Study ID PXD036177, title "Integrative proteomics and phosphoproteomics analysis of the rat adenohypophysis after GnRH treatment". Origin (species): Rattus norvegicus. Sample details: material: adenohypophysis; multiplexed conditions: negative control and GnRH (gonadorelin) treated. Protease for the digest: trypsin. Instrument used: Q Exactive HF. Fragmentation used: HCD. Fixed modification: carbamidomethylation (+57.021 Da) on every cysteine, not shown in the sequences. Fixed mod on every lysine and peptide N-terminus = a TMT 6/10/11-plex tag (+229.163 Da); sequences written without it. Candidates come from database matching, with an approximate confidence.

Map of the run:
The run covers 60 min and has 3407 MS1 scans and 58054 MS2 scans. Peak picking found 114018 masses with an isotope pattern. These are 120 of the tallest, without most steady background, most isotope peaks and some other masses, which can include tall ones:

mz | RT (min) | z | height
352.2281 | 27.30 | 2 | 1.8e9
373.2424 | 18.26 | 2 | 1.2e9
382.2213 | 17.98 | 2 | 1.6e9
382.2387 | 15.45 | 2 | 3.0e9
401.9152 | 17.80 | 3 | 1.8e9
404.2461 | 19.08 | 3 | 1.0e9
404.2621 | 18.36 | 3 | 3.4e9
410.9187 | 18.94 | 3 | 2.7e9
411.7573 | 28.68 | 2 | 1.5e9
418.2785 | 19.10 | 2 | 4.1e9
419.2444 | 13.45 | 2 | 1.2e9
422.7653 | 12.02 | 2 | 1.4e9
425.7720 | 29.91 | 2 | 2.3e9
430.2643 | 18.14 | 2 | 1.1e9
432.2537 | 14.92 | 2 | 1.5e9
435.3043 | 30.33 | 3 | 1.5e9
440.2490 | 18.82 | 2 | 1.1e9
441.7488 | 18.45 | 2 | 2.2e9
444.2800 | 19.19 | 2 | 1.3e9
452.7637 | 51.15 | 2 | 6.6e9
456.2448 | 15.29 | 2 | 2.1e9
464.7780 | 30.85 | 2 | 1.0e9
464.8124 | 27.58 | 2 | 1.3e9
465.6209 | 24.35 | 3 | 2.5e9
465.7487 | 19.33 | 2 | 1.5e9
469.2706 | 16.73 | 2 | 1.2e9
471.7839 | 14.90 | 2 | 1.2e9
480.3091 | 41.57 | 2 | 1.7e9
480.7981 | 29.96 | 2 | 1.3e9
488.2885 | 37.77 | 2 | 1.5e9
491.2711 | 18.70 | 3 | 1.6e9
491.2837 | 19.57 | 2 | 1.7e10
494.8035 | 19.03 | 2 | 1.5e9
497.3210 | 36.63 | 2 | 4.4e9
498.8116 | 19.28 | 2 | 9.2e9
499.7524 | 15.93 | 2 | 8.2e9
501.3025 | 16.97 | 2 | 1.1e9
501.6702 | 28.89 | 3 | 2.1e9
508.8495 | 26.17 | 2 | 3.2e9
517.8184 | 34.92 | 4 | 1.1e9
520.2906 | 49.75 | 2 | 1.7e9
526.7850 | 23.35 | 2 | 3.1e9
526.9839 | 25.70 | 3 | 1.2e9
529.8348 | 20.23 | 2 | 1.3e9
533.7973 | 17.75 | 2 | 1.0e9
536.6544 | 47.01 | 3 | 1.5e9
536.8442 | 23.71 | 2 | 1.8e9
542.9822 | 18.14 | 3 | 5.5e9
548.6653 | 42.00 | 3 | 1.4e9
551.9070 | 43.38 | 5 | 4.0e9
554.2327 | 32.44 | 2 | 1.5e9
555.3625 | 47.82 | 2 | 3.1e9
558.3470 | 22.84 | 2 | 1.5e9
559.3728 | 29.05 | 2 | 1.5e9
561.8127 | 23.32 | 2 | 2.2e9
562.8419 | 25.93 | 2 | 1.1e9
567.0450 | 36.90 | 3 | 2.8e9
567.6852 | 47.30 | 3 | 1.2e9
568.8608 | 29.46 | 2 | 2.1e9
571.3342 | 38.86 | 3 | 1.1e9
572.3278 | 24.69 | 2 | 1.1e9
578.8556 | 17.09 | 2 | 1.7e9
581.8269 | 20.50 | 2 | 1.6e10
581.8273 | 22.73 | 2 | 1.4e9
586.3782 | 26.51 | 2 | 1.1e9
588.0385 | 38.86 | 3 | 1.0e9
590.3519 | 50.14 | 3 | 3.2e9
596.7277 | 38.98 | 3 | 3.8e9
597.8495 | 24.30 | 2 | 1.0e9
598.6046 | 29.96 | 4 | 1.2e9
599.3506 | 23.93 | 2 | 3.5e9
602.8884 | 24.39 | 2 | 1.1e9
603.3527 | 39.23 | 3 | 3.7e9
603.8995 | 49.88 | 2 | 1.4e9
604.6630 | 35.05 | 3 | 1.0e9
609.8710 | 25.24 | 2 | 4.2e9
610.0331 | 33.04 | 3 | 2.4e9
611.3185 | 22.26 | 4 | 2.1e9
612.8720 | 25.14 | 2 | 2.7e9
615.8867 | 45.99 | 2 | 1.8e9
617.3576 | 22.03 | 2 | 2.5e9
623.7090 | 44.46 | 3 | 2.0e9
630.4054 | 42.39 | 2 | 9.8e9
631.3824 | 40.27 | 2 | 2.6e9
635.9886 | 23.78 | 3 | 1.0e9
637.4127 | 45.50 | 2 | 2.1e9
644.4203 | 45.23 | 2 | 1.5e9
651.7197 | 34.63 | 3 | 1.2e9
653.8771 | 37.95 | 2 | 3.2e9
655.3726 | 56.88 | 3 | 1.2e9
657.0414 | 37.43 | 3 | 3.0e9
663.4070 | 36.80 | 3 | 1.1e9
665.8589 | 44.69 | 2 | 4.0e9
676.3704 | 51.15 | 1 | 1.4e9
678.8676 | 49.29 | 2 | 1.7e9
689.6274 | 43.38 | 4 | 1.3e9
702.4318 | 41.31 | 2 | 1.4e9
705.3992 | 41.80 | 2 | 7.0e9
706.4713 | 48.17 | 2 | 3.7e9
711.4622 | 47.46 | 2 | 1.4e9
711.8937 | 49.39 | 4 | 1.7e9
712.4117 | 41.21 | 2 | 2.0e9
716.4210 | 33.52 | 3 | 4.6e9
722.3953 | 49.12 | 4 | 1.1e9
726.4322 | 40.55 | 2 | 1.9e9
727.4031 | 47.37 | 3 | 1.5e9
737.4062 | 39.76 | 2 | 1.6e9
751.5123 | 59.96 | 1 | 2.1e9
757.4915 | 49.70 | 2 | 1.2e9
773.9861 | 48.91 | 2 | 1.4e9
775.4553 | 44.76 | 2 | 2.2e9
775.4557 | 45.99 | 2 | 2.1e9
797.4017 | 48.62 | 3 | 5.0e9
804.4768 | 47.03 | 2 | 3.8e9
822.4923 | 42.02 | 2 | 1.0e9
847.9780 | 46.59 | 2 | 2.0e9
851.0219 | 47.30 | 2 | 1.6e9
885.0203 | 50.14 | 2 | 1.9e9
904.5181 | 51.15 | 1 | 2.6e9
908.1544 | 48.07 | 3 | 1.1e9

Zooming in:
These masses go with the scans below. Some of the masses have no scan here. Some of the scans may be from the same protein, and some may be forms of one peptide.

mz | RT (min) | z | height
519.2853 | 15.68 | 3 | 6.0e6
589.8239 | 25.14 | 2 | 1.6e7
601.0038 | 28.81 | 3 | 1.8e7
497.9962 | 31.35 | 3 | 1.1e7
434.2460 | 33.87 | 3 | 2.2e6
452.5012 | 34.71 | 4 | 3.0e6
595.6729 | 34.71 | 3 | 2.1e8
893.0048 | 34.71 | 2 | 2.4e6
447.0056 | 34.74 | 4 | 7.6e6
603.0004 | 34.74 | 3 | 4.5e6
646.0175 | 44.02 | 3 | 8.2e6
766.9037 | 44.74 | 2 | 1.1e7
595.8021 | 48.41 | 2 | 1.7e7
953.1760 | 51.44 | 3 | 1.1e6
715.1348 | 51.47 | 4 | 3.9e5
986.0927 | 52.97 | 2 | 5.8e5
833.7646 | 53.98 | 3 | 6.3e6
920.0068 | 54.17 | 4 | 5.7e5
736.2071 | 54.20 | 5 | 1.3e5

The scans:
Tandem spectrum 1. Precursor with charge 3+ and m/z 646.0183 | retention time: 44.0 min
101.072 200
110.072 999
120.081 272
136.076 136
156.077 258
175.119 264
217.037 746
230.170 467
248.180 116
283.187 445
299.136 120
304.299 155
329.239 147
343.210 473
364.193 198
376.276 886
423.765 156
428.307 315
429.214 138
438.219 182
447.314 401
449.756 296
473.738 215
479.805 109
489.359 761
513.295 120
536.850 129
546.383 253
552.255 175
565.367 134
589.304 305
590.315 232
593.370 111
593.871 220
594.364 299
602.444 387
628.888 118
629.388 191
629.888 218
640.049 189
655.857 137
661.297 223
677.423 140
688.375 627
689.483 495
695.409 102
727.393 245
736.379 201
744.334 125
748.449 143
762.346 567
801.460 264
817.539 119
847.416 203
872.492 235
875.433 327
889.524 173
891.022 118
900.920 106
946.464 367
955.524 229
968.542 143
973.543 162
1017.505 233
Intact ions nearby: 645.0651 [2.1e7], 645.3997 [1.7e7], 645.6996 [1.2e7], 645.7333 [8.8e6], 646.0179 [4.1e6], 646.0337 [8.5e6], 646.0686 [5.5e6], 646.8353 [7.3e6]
Best candidate: EETVLATVQALHTASH, 0.99
Labelled peaks: 156.08: y1; 552.26: y5; 736.38: y7; 589.30: b3; 688.38: b4; 801.46: b5; 872.49: b6; 973.54: b7; 847.42: y8-NH3; 473.74: y9-NH3^2; 101.07: imm(Q); 110.07: imm(H); 230.17: tag ion

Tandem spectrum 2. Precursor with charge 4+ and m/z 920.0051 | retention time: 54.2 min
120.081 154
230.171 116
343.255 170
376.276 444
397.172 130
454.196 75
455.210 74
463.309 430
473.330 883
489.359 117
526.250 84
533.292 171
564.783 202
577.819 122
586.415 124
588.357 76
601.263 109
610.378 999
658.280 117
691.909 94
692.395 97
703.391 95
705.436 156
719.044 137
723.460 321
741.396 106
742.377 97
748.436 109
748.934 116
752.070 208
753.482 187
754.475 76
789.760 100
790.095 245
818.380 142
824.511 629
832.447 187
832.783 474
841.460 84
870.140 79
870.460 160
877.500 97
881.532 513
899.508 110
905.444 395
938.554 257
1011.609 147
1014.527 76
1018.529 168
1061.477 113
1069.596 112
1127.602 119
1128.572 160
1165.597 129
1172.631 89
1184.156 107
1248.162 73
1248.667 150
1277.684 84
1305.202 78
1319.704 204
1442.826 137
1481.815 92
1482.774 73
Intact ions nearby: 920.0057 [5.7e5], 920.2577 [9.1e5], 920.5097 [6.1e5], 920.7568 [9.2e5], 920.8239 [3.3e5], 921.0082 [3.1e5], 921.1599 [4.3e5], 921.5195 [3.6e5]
Best candidate: LM[Oxidation]DHVGTEPSIKEDQVIQLMNTIFSK, 0.99
Labelled peaks: 376.28: y1; 463.31: y2; 610.38: y3; 723.46: y4; 824.51: y5; 938.55: y6; 1069.60: y7; 343.26: b1; 742.38: b4; 564.78: b8^2; 719.04: b15^3; 1127.60: b16^2; 752.07: b16^3; 789.76: b17^3; 1248.16: b18^2; 832.45: b18^3; 870.14: b19^3; 899.51: int. PSIKED; 120.08: imm(F); 230.17: tag ion; 790.10: b17^3 isotope; 832.78: b18^3 isotope; 1248.67: b18^2 isotope
Probable second peptide in the scan: IPEALAGPPSDFGLFLSDDDPK, charge 3, m/z 920.49; its peaks: 473.33: y2; 588.36: y3; 881.53: b7; 905.44: y6; 1018.53: y7; 1165.60: y8; 1482.77: y11

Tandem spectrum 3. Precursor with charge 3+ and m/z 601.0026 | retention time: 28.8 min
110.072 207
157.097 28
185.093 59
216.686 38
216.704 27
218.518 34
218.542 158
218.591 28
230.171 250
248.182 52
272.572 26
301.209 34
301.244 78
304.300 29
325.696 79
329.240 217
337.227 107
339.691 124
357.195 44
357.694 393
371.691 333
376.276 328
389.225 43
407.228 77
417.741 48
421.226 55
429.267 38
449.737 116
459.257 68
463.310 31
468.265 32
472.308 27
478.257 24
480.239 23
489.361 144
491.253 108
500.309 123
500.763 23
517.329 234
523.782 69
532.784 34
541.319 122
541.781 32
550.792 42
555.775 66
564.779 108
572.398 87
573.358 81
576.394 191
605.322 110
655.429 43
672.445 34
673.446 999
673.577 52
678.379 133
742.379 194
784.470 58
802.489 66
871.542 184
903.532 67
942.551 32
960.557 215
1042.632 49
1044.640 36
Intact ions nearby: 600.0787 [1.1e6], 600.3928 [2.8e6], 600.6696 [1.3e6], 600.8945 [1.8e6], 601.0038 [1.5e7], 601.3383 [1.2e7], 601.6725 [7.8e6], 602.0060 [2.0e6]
Compared with scan 2, the neutral mass is about 1876.01 Da lighter. Recurring here: that scan's b4, b8^2 and y1.
Best candidate: LM[Oxidation]DHVGTEPSIK, 0.99
Labelled peaks: 376.28: y1; 489.36: y2; 576.39: y3; 673.45: y4; 337.23: y4^2; 802.49: y5; 903.53: y6; 960.56: y7; 605.32: b3; 742.38: b4; 371.69: b4^2; 421.23: b5^2; 449.74: b6^2; 564.78: b8^2; 655.43: y4-H2O; 942.55: y7-H2O; 541.32: b3-CH4SO; 678.38: b4-CH4SO; 491.25: b7-H2O^2; 555.78: b8-H2O^2; 157.10: int. VG; 185.09: int. PS; 110.07: imm(H); 230.17: tag ion

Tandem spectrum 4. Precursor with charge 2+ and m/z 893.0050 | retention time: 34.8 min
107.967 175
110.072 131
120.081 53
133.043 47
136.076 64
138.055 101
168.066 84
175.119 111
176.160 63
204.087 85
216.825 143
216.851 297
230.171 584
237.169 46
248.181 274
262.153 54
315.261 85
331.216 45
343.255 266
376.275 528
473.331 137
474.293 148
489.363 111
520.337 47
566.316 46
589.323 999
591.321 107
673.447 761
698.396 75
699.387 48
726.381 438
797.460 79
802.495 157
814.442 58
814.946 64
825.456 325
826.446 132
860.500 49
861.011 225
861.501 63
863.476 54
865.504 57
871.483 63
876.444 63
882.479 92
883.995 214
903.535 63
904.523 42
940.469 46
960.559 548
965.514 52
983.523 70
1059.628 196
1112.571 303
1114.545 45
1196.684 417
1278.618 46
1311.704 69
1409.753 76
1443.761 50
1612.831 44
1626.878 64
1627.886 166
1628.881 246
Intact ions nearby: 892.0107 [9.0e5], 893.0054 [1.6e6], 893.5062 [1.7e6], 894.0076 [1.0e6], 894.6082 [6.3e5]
Against scan 3, this peptide measures about 15.99 Da lighter. Recurring here: that scan's y1, y2, y4, y5, y6 and y7. Moved by the same mass: that scan's b3 to 589.32, b4 to 726.38.
Best candidate: LMDHVGTEPSIK, 0.99
Labelled peaks: 376.28: y1; 489.36: y2; 673.45: y4; 802.50: y5; 903.54: y6; 960.56: y7; 1059.63: y8; 1196.68: y9; 1311.70: y10; 343.26: b1; 474.29: b2; 589.32: b3; 726.38: b4; 825.46: b5; 882.48: b6; 983.52: b7; 1112.57: b8; 1409.75: b11; 965.51: b7-H2O; 1278.62: b10-H2O; 315.26: a1; 797.46: a5; 884.00: p-H2O^2; 110.07: imm(H); 230.17: tag ion

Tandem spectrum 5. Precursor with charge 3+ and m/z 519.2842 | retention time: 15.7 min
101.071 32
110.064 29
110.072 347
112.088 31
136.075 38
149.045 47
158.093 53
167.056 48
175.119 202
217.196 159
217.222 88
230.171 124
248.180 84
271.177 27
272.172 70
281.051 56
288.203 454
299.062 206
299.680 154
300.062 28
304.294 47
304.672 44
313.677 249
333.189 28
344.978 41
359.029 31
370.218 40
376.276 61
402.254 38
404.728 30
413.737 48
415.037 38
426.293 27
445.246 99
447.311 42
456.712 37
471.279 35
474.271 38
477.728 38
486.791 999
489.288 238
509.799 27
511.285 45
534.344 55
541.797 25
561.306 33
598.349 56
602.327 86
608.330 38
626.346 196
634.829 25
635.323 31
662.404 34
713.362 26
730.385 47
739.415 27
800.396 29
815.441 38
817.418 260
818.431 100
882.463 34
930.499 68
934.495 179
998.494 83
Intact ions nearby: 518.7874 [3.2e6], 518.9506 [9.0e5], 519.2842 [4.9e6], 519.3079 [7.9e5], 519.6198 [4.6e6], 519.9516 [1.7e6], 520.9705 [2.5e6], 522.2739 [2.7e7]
Best candidate: TASHLSQQADLR, 0.99
Labelled peaks: 175.12: y1; 288.20: y2; 474.27: y4; 602.33: y5; 730.39: y6; 817.42: y7; 930.50: y8; 402.25: b2; 489.29: b3; 626.35: b4; 313.68: b4^2; 370.22: b5^2; 413.74: b6^2; 541.80: b8^2; 634.83: b10^2; 158.09: y1-NH3; 271.18: y2-NH3; 713.36: y6-NH3; 800.40: y7-NH3; 471.28: b3-H2O; 608.33: b4-H2O; 304.67: b4-H2O^2; 404.73: b6-H2O^2; 598.35: a4; 101.07: imm(Q); 110.07: imm(H); 112.09: imm(R-NH3); 230.17: tag ion

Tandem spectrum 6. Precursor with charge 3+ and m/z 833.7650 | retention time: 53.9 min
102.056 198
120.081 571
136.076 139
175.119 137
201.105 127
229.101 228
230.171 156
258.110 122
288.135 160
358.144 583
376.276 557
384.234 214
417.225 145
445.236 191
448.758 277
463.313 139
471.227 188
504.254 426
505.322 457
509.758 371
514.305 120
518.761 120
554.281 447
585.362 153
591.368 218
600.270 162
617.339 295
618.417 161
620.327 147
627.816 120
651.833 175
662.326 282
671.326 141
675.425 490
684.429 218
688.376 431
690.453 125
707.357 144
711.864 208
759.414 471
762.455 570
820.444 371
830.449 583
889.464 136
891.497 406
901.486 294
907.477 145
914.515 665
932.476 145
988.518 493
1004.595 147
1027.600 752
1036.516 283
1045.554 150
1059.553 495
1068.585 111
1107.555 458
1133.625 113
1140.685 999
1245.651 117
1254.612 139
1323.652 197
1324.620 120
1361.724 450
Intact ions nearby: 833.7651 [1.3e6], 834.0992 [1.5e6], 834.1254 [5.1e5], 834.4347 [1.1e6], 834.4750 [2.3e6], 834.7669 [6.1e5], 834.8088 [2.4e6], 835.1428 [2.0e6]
Best candidate: NFESLSEAFSVASAAAALSQNR, 0.99
Labelled peaks: 175.12: y1; 417.23: y3; 504.25: y4; 617.34: y5; 688.38: y6; 759.41: y7; 830.45: y8; 901.49: y9; 988.52: y10; 1059.55: y11; 1245.65: y13; 620.33: b3; 707.36: b4; 820.44: b5; 907.48: b6; 1036.52: b7; 1107.56: b8; 1254.61: b9; 889.46: b6-H2O; 1323.65: b10-H2O; 1324.62: b10-NH3; 102.06: imm(E); 120.08: imm(F); 230.17: tag ion
Probable second peptide in the scan: NLQVTELLPMEIESGLEK, charge 3, m/z 834.48; its peaks: 376.28: y1; 505.32: y2; 675.43: y4; 684.43: b4; 762.46: y5; 891.50: y6; 914.52: b6; 1027.60: b7; 1133.63: y8; 1140.69: b8; 1361.72: y10

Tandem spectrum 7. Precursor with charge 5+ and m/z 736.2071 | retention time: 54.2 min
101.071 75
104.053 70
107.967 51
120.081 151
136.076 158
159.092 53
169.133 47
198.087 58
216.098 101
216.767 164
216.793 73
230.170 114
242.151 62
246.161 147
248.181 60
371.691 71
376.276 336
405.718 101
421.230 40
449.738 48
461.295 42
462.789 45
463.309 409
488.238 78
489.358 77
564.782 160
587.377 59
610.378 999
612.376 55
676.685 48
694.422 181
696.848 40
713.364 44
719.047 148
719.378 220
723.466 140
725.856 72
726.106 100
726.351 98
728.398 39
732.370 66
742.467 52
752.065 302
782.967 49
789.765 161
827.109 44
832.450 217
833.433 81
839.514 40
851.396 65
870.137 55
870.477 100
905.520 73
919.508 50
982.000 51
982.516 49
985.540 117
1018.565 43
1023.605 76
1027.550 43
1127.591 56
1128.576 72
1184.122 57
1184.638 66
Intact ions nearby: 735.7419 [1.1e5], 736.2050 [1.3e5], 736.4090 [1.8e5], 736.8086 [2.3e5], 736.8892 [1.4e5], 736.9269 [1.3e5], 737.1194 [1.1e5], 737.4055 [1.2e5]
The same neutral mass as scan 2, in a different charge state and at about the same time. Shared peaks include that scan's b16^3, b17^3, b18^3, b19^3, y1, y2, y3 and y4.
Best candidate: LM[Oxidation]DHVGTEPSIKEDQVIQLMNTIFSK, 0.99
Labelled peaks: 376.28: y1; 463.31: y2; 610.38: y3; 723.47: y4; 371.69: b4^2; 421.23: b5^2; 449.74: b6^2; 1128.58: b8; 564.78: b8^2; 713.36: b11^2; 719.05: b15^3; 1127.59: b16^2; 752.07: b16^3; 1184.12: b17^2; 789.77: b17^3; 832.45: b18^3; 870.14: b19^3; 198.09: int. NT-H2O; 216.10: int. NT; 242.15: int. IQ; 101.07: imm(Q); 104.05: imm(M); 120.08: imm(F); 230.17: tag ion; 719.38: b15^3 isotope; 870.48: b19^3 isotope

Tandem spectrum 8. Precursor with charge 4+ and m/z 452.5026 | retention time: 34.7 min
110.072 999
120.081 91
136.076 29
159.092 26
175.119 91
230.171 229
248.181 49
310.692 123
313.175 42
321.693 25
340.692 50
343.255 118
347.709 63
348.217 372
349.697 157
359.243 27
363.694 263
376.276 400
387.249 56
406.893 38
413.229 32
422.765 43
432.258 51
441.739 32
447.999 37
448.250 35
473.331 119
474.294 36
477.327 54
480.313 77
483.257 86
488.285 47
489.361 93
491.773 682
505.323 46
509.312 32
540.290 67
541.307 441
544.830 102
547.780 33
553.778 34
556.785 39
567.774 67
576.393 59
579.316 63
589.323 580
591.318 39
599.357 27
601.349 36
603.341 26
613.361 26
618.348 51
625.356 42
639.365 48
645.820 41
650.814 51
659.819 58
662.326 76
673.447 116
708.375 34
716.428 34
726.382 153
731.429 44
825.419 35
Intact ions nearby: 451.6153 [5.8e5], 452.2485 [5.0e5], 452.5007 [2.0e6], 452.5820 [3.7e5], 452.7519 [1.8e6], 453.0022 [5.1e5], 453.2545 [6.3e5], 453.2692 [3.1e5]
Against scan 4, the neutral mass is about 21.99 Da heavier. Shared peaks include scan 4's b1, b2, b3, b4, y1, y2 and y4.
Best candidate: LMDHVGTEPSIK, carrying a sodium ion in place of a proton (+21.982 Da) at an undetermined site, 0.90
Labelled peaks: 376.28: y1; 489.36: y2; 576.39: y3; 673.45: y4; 491.77: y7^2; 541.31: y8^2; 406.89: y9^3; 343.26: b1; 474.29: b2; 589.32: b3; 726.38: b4; 363.69: b4^2; 413.23: b5^2; 441.74: b6^2; 567.77: b8^2; 659.82: b10^2; 708.38: b4-H2O; 483.26: b7-H2O^2; 650.81: b10-H2O^2; 448.00: p-H2O^4; 110.07: imm(H); 230.17: tag ion; 448.25: p-H2O^4 isotope

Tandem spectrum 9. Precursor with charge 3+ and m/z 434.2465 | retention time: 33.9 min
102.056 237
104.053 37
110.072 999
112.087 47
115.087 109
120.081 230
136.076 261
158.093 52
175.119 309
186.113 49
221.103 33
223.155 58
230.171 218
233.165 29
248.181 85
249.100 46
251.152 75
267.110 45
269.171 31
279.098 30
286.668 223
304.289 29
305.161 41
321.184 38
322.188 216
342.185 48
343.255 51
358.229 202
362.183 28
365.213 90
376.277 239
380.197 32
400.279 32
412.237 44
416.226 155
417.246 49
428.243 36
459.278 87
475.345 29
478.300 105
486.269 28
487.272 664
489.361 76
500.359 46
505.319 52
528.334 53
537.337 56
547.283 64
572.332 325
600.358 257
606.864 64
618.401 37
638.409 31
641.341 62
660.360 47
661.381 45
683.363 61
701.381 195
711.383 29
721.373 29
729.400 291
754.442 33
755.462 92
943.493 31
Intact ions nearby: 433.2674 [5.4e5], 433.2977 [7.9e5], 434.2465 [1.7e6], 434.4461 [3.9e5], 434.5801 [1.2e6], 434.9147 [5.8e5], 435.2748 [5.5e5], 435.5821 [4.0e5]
Best candidate: QEIQ[Deamidated]HLFR, 0.99
Labelled peaks: 175.12: y1; 322.19: y2; 572.33: y4; 286.67: y4^2; 701.38: y5; 943.49: y7; 358.23: b1; 487.27: b2; 600.36: b3; 729.40: b4; 158.09: y1-NH3; 305.16: y2-NH3; 711.38: b4-H2O; 459.28: a2; 428.24: p-H2O^3; 223.16: int. HL-CO; 251.15: int. HL; 267.11: int. Q[Deamidated]H; 102.06: imm(E); 110.07: imm(H); 112.09: imm(R-NH3); 120.08: imm(F); 230.17: tag ion

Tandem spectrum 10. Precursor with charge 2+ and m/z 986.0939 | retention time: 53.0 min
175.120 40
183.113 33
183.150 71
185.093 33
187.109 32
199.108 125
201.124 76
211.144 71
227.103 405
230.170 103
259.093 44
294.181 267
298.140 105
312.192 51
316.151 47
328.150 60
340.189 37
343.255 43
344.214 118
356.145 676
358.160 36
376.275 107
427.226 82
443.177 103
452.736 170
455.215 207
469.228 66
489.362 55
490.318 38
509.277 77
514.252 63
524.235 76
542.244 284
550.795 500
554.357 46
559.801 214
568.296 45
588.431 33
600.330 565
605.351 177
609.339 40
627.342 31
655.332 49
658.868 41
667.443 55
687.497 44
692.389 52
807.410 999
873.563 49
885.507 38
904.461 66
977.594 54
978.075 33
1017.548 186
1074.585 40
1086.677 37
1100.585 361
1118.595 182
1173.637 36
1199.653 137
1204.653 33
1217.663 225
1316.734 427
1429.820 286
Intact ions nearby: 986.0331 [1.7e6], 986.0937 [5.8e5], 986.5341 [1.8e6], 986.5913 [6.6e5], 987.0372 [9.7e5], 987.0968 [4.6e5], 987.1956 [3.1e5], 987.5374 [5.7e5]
Best candidate: NPILW[Dioxidation]NVADVVIK, 0.40
Labelled peaks: 376.28: y1; 489.36: y2; 588.43: y3; 687.50: y4; 873.56: y6; 1086.68: y8; 344.21: b1; 554.36: b3; 667.44: b4; 885.51: b5; 230.17: tag ion

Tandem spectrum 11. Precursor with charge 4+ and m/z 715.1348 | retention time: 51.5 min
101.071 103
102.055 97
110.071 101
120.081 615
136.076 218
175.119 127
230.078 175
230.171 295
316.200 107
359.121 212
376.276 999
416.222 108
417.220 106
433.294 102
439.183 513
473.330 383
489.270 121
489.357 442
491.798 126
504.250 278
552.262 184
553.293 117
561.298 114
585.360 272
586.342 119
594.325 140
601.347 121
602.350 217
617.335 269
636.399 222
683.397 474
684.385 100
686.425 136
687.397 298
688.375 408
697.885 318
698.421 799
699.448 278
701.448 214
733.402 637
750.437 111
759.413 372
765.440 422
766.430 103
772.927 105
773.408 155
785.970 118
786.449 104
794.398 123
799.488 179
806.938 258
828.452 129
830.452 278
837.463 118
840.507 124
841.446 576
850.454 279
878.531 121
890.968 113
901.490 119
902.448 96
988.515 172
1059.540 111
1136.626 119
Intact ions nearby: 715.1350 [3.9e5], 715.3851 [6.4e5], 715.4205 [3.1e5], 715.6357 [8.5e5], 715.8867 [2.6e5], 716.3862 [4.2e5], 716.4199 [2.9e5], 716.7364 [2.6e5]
Relative to scan 6, the neutral mass is about 358.24 Da heavier. The peaks in common include scan 6's y3, y4, y5, y6, y7, y8, y9 and y10.
Best candidate: KN[Deamidated]FESLSEAFSVASAAAALSQNR, 0.90
Labelled peaks: 175.12: y1; 417.22: y3; 504.25: y4; 617.34: y5; 688.38: y6; 759.41: y7; 830.45: y8; 901.49: y9; 988.52: y10; 697.89: b8^2; 733.40: b9^2; 806.94: b10^2; 850.45: b11^2; 841.45: b11-H2O^2; 101.07: imm(Q); 102.06: imm(E); 120.08: imm(F); 230.17: tag ion

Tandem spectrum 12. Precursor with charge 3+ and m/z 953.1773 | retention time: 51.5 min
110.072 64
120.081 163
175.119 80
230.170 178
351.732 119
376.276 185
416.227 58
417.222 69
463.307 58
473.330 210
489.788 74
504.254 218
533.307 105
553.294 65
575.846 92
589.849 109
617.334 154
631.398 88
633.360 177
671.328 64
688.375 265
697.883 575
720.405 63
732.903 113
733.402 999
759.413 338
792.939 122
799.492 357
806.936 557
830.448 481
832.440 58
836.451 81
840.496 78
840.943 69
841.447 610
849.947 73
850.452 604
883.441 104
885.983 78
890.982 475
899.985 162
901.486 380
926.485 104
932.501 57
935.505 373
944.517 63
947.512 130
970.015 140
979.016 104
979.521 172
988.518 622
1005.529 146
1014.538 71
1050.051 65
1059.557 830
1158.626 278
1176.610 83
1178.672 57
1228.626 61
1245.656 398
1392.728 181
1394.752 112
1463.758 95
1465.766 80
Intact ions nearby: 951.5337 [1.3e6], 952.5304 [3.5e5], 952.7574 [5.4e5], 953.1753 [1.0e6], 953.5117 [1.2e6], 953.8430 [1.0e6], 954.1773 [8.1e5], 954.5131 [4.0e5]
The same neutral mass as scan 11, at another charge and at about the same time. The peaks in common include that scan's y3, y4, y5, y6, y7, y8, y9 and y10.
Best candidate: KN[Deamidated]FESLSEAFSVASAAAALSQNR, 0.98
Labelled peaks: 175.12: y1; 417.22: y3; 504.25: y4; 617.33: y5; 688.38: y6; 759.41: y7; 830.45: y8; 901.49: y9; 988.52: y10; 1059.56: y11; 1158.63: y12; 1245.66: y13; 1392.73: y14; 1463.76: y15; 351.73: b2^2; 489.79: b4^2; 533.31: b5^2; 589.85: b6^2; 633.36: b7^2; 1394.75: b8; 697.88: b8^2; 733.40: b9^2; 806.94: b10^2; 850.45: b11^2; 899.99: b12^2; 935.51: b13^2; 979.02: b14^2; 1014.54: b15^2; 1050.05: b16^2; 1228.63: y13-NH3; 841.45: b11-H2O^2; 890.98: b12-H2O^2; 970.02: b14-H2O^2; 1005.53: b15-H2O^2; 120.08: imm(F); 230.17: tag ion; 979.52: b14^2 isotope

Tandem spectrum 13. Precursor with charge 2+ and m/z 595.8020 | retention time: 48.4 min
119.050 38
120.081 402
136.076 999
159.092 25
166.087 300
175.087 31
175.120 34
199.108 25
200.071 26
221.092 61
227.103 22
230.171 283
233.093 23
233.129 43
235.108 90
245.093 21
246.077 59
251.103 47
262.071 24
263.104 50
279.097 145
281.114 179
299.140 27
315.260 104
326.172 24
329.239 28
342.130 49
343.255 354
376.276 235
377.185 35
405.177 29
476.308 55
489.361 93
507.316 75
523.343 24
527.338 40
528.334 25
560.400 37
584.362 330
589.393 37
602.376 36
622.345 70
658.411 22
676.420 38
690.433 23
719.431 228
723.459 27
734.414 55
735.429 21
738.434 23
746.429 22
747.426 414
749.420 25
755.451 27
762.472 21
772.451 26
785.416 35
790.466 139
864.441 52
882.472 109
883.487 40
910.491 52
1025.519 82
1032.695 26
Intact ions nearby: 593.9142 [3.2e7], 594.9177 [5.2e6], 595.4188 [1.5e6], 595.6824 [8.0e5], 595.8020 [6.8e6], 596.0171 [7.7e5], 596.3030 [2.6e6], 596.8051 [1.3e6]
Best candidate: LPSGYYDF, 0.98
Labelled peaks: 166.09: y1; 281.11: y2; 343.26: b1; 527.34: b3; 584.36: b4; 747.43: b5; 910.49: b6; 1025.52: b7; 263.10: y2-H2O; 315.26: a1; 719.43: a5; 221.09: int. GY; 251.10: int. YD-CO; 279.10: int. YD; 405.18: int. PSGY; 120.08: imm(F); 136.08: imm(Y); 230.17: tag ion

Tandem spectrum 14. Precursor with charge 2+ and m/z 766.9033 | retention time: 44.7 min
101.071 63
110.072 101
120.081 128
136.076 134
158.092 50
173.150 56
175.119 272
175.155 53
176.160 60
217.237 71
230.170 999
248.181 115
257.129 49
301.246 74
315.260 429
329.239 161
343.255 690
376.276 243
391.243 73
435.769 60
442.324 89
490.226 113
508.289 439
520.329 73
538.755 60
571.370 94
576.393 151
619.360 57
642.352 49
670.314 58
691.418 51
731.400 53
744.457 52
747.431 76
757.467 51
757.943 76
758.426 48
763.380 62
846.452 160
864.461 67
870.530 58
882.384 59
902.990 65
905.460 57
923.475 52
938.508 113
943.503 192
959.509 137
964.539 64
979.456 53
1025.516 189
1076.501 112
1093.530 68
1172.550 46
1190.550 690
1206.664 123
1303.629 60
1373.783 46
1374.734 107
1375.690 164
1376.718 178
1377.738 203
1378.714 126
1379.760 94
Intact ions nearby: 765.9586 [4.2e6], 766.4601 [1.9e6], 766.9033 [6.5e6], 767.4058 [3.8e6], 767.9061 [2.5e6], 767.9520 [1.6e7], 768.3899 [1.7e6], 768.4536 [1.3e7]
Compared with scan 13, this peptide measures about 342.20 Da heavier. Shared peaks include scan 13's b1, b5 and b7. Shifted by that mass: scan 13's y1 to 508.29 (y4 here).
Best candidate: LPSGYYDFSVR, 0.90
Labelled peaks: 175.12: y1; 508.29: y4; 1190.55: y10; 343.26: b1; 747.43: b5; 1025.52: b7; 158.09: y1-NH3; 1172.55: y10-H2O; 315.26: a1; 120.08: imm(F); 136.08: imm(Y); 230.17: tag ion

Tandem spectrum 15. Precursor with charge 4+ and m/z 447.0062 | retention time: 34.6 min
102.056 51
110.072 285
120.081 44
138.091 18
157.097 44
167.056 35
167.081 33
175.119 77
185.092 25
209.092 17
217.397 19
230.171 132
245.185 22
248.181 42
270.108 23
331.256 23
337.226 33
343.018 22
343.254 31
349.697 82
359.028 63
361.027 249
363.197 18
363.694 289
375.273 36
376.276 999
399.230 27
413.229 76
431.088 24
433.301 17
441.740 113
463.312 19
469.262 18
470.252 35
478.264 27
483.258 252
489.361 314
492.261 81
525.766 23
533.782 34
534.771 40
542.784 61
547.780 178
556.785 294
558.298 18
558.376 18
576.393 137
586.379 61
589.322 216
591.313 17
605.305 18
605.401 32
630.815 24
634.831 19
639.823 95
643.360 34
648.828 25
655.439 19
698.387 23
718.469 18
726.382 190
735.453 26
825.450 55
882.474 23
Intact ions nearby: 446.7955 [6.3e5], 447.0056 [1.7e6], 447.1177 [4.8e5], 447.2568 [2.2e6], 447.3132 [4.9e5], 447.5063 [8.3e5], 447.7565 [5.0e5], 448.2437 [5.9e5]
Same neutral mass as scan 4, in a different charge state and at about the same time. Recurring here: that scan's b1, b3, b4, b5, b6, y1 and y2.
Best candidate: LMDHVGTEPSIK, 0.99
Labelled peaks: 376.28: y1; 489.36: y2; 245.19: y2^2; 576.39: y3; 337.23: y4^2; 343.25: b1; 589.32: b3; 726.38: b4; 363.69: b4^2; 825.45: b5; 413.23: b5^2; 882.47: b6; 441.74: b6^2; 492.26: b7^2; 556.79: b8^2; 648.83: b10^2; 655.44: y4-H2O; 483.26: b7-H2O^2; 547.78: b8-H2O^2; 639.82: b10-H2O^2; 698.39: a4; 157.10: int. VG; 167.08: int. PS-H2O; 185.09: int. PS; 102.06: imm(E); 110.07: imm(H); 230.17: tag ion

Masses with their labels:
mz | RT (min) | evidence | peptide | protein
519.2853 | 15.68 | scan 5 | TASHLSQQADLR | Rpn2
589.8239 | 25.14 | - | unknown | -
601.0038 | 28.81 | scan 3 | LM[Oxidation]DHVGTEPSIK | Rpn2
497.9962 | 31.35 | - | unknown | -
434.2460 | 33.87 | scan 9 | QEIQ[Deamidated]HLFR | Rpn2
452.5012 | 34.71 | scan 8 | LMDHVGTEPSIK plus a sodium ion in place of a proton (+21.982 Da), site not determined | Rpn2
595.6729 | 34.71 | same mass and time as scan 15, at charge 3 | LMDHVGTEPSIK | Rpn2
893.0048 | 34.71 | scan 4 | LMDHVGTEPSIK | Rpn2
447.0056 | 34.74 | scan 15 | LMDHVGTEPSIK | Rpn2
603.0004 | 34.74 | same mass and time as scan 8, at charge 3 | LMDHVGTEPSIK and a sodium ion in place of a proton (+21.982 Da), position not fixed by the fragments | Rpn2
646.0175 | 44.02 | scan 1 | EETVLATVQALHTASH | Rpn2
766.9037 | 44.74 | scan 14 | LPSGYYDFSVR | Rpn2
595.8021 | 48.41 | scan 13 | LPSGYYDF | Rpn2
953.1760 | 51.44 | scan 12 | KN[Deamidated]FESLSEAFSVASAAAALSQNR | Rpn2
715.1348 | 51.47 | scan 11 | KN[Deamidated]FESLSEAFSVASAAAALSQNR | Rpn2
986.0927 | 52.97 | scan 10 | NPILW[Dioxidation]NVADVVIK (only a guess) | Rpn2, if the peptide is right
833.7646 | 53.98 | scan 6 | NFESLSEAFSVASAAAALSQNR | Rpn2
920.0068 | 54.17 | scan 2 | LM[Oxidation]DHVGTEPSIKEDQVIQLMNTIFSK | Rpn2
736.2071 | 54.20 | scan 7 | LM[Oxidation]DHVGTEPSIKEDQVIQLMNTIFSK | Rpn2

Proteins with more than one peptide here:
- Scans 1, 2, 3, 4, 5, 6, 7, 8, 9, 11, 12, 13, 14 and 15: 9 peptides of Dolichyl-diphosphooligosaccharide--protein glycosyltransferase subunit 2 (Rpn2, P25235). These scans cover residues 155-178, 218-266, 341-351 and 524-531 of its 631 residues. Scan 10 may belong here too.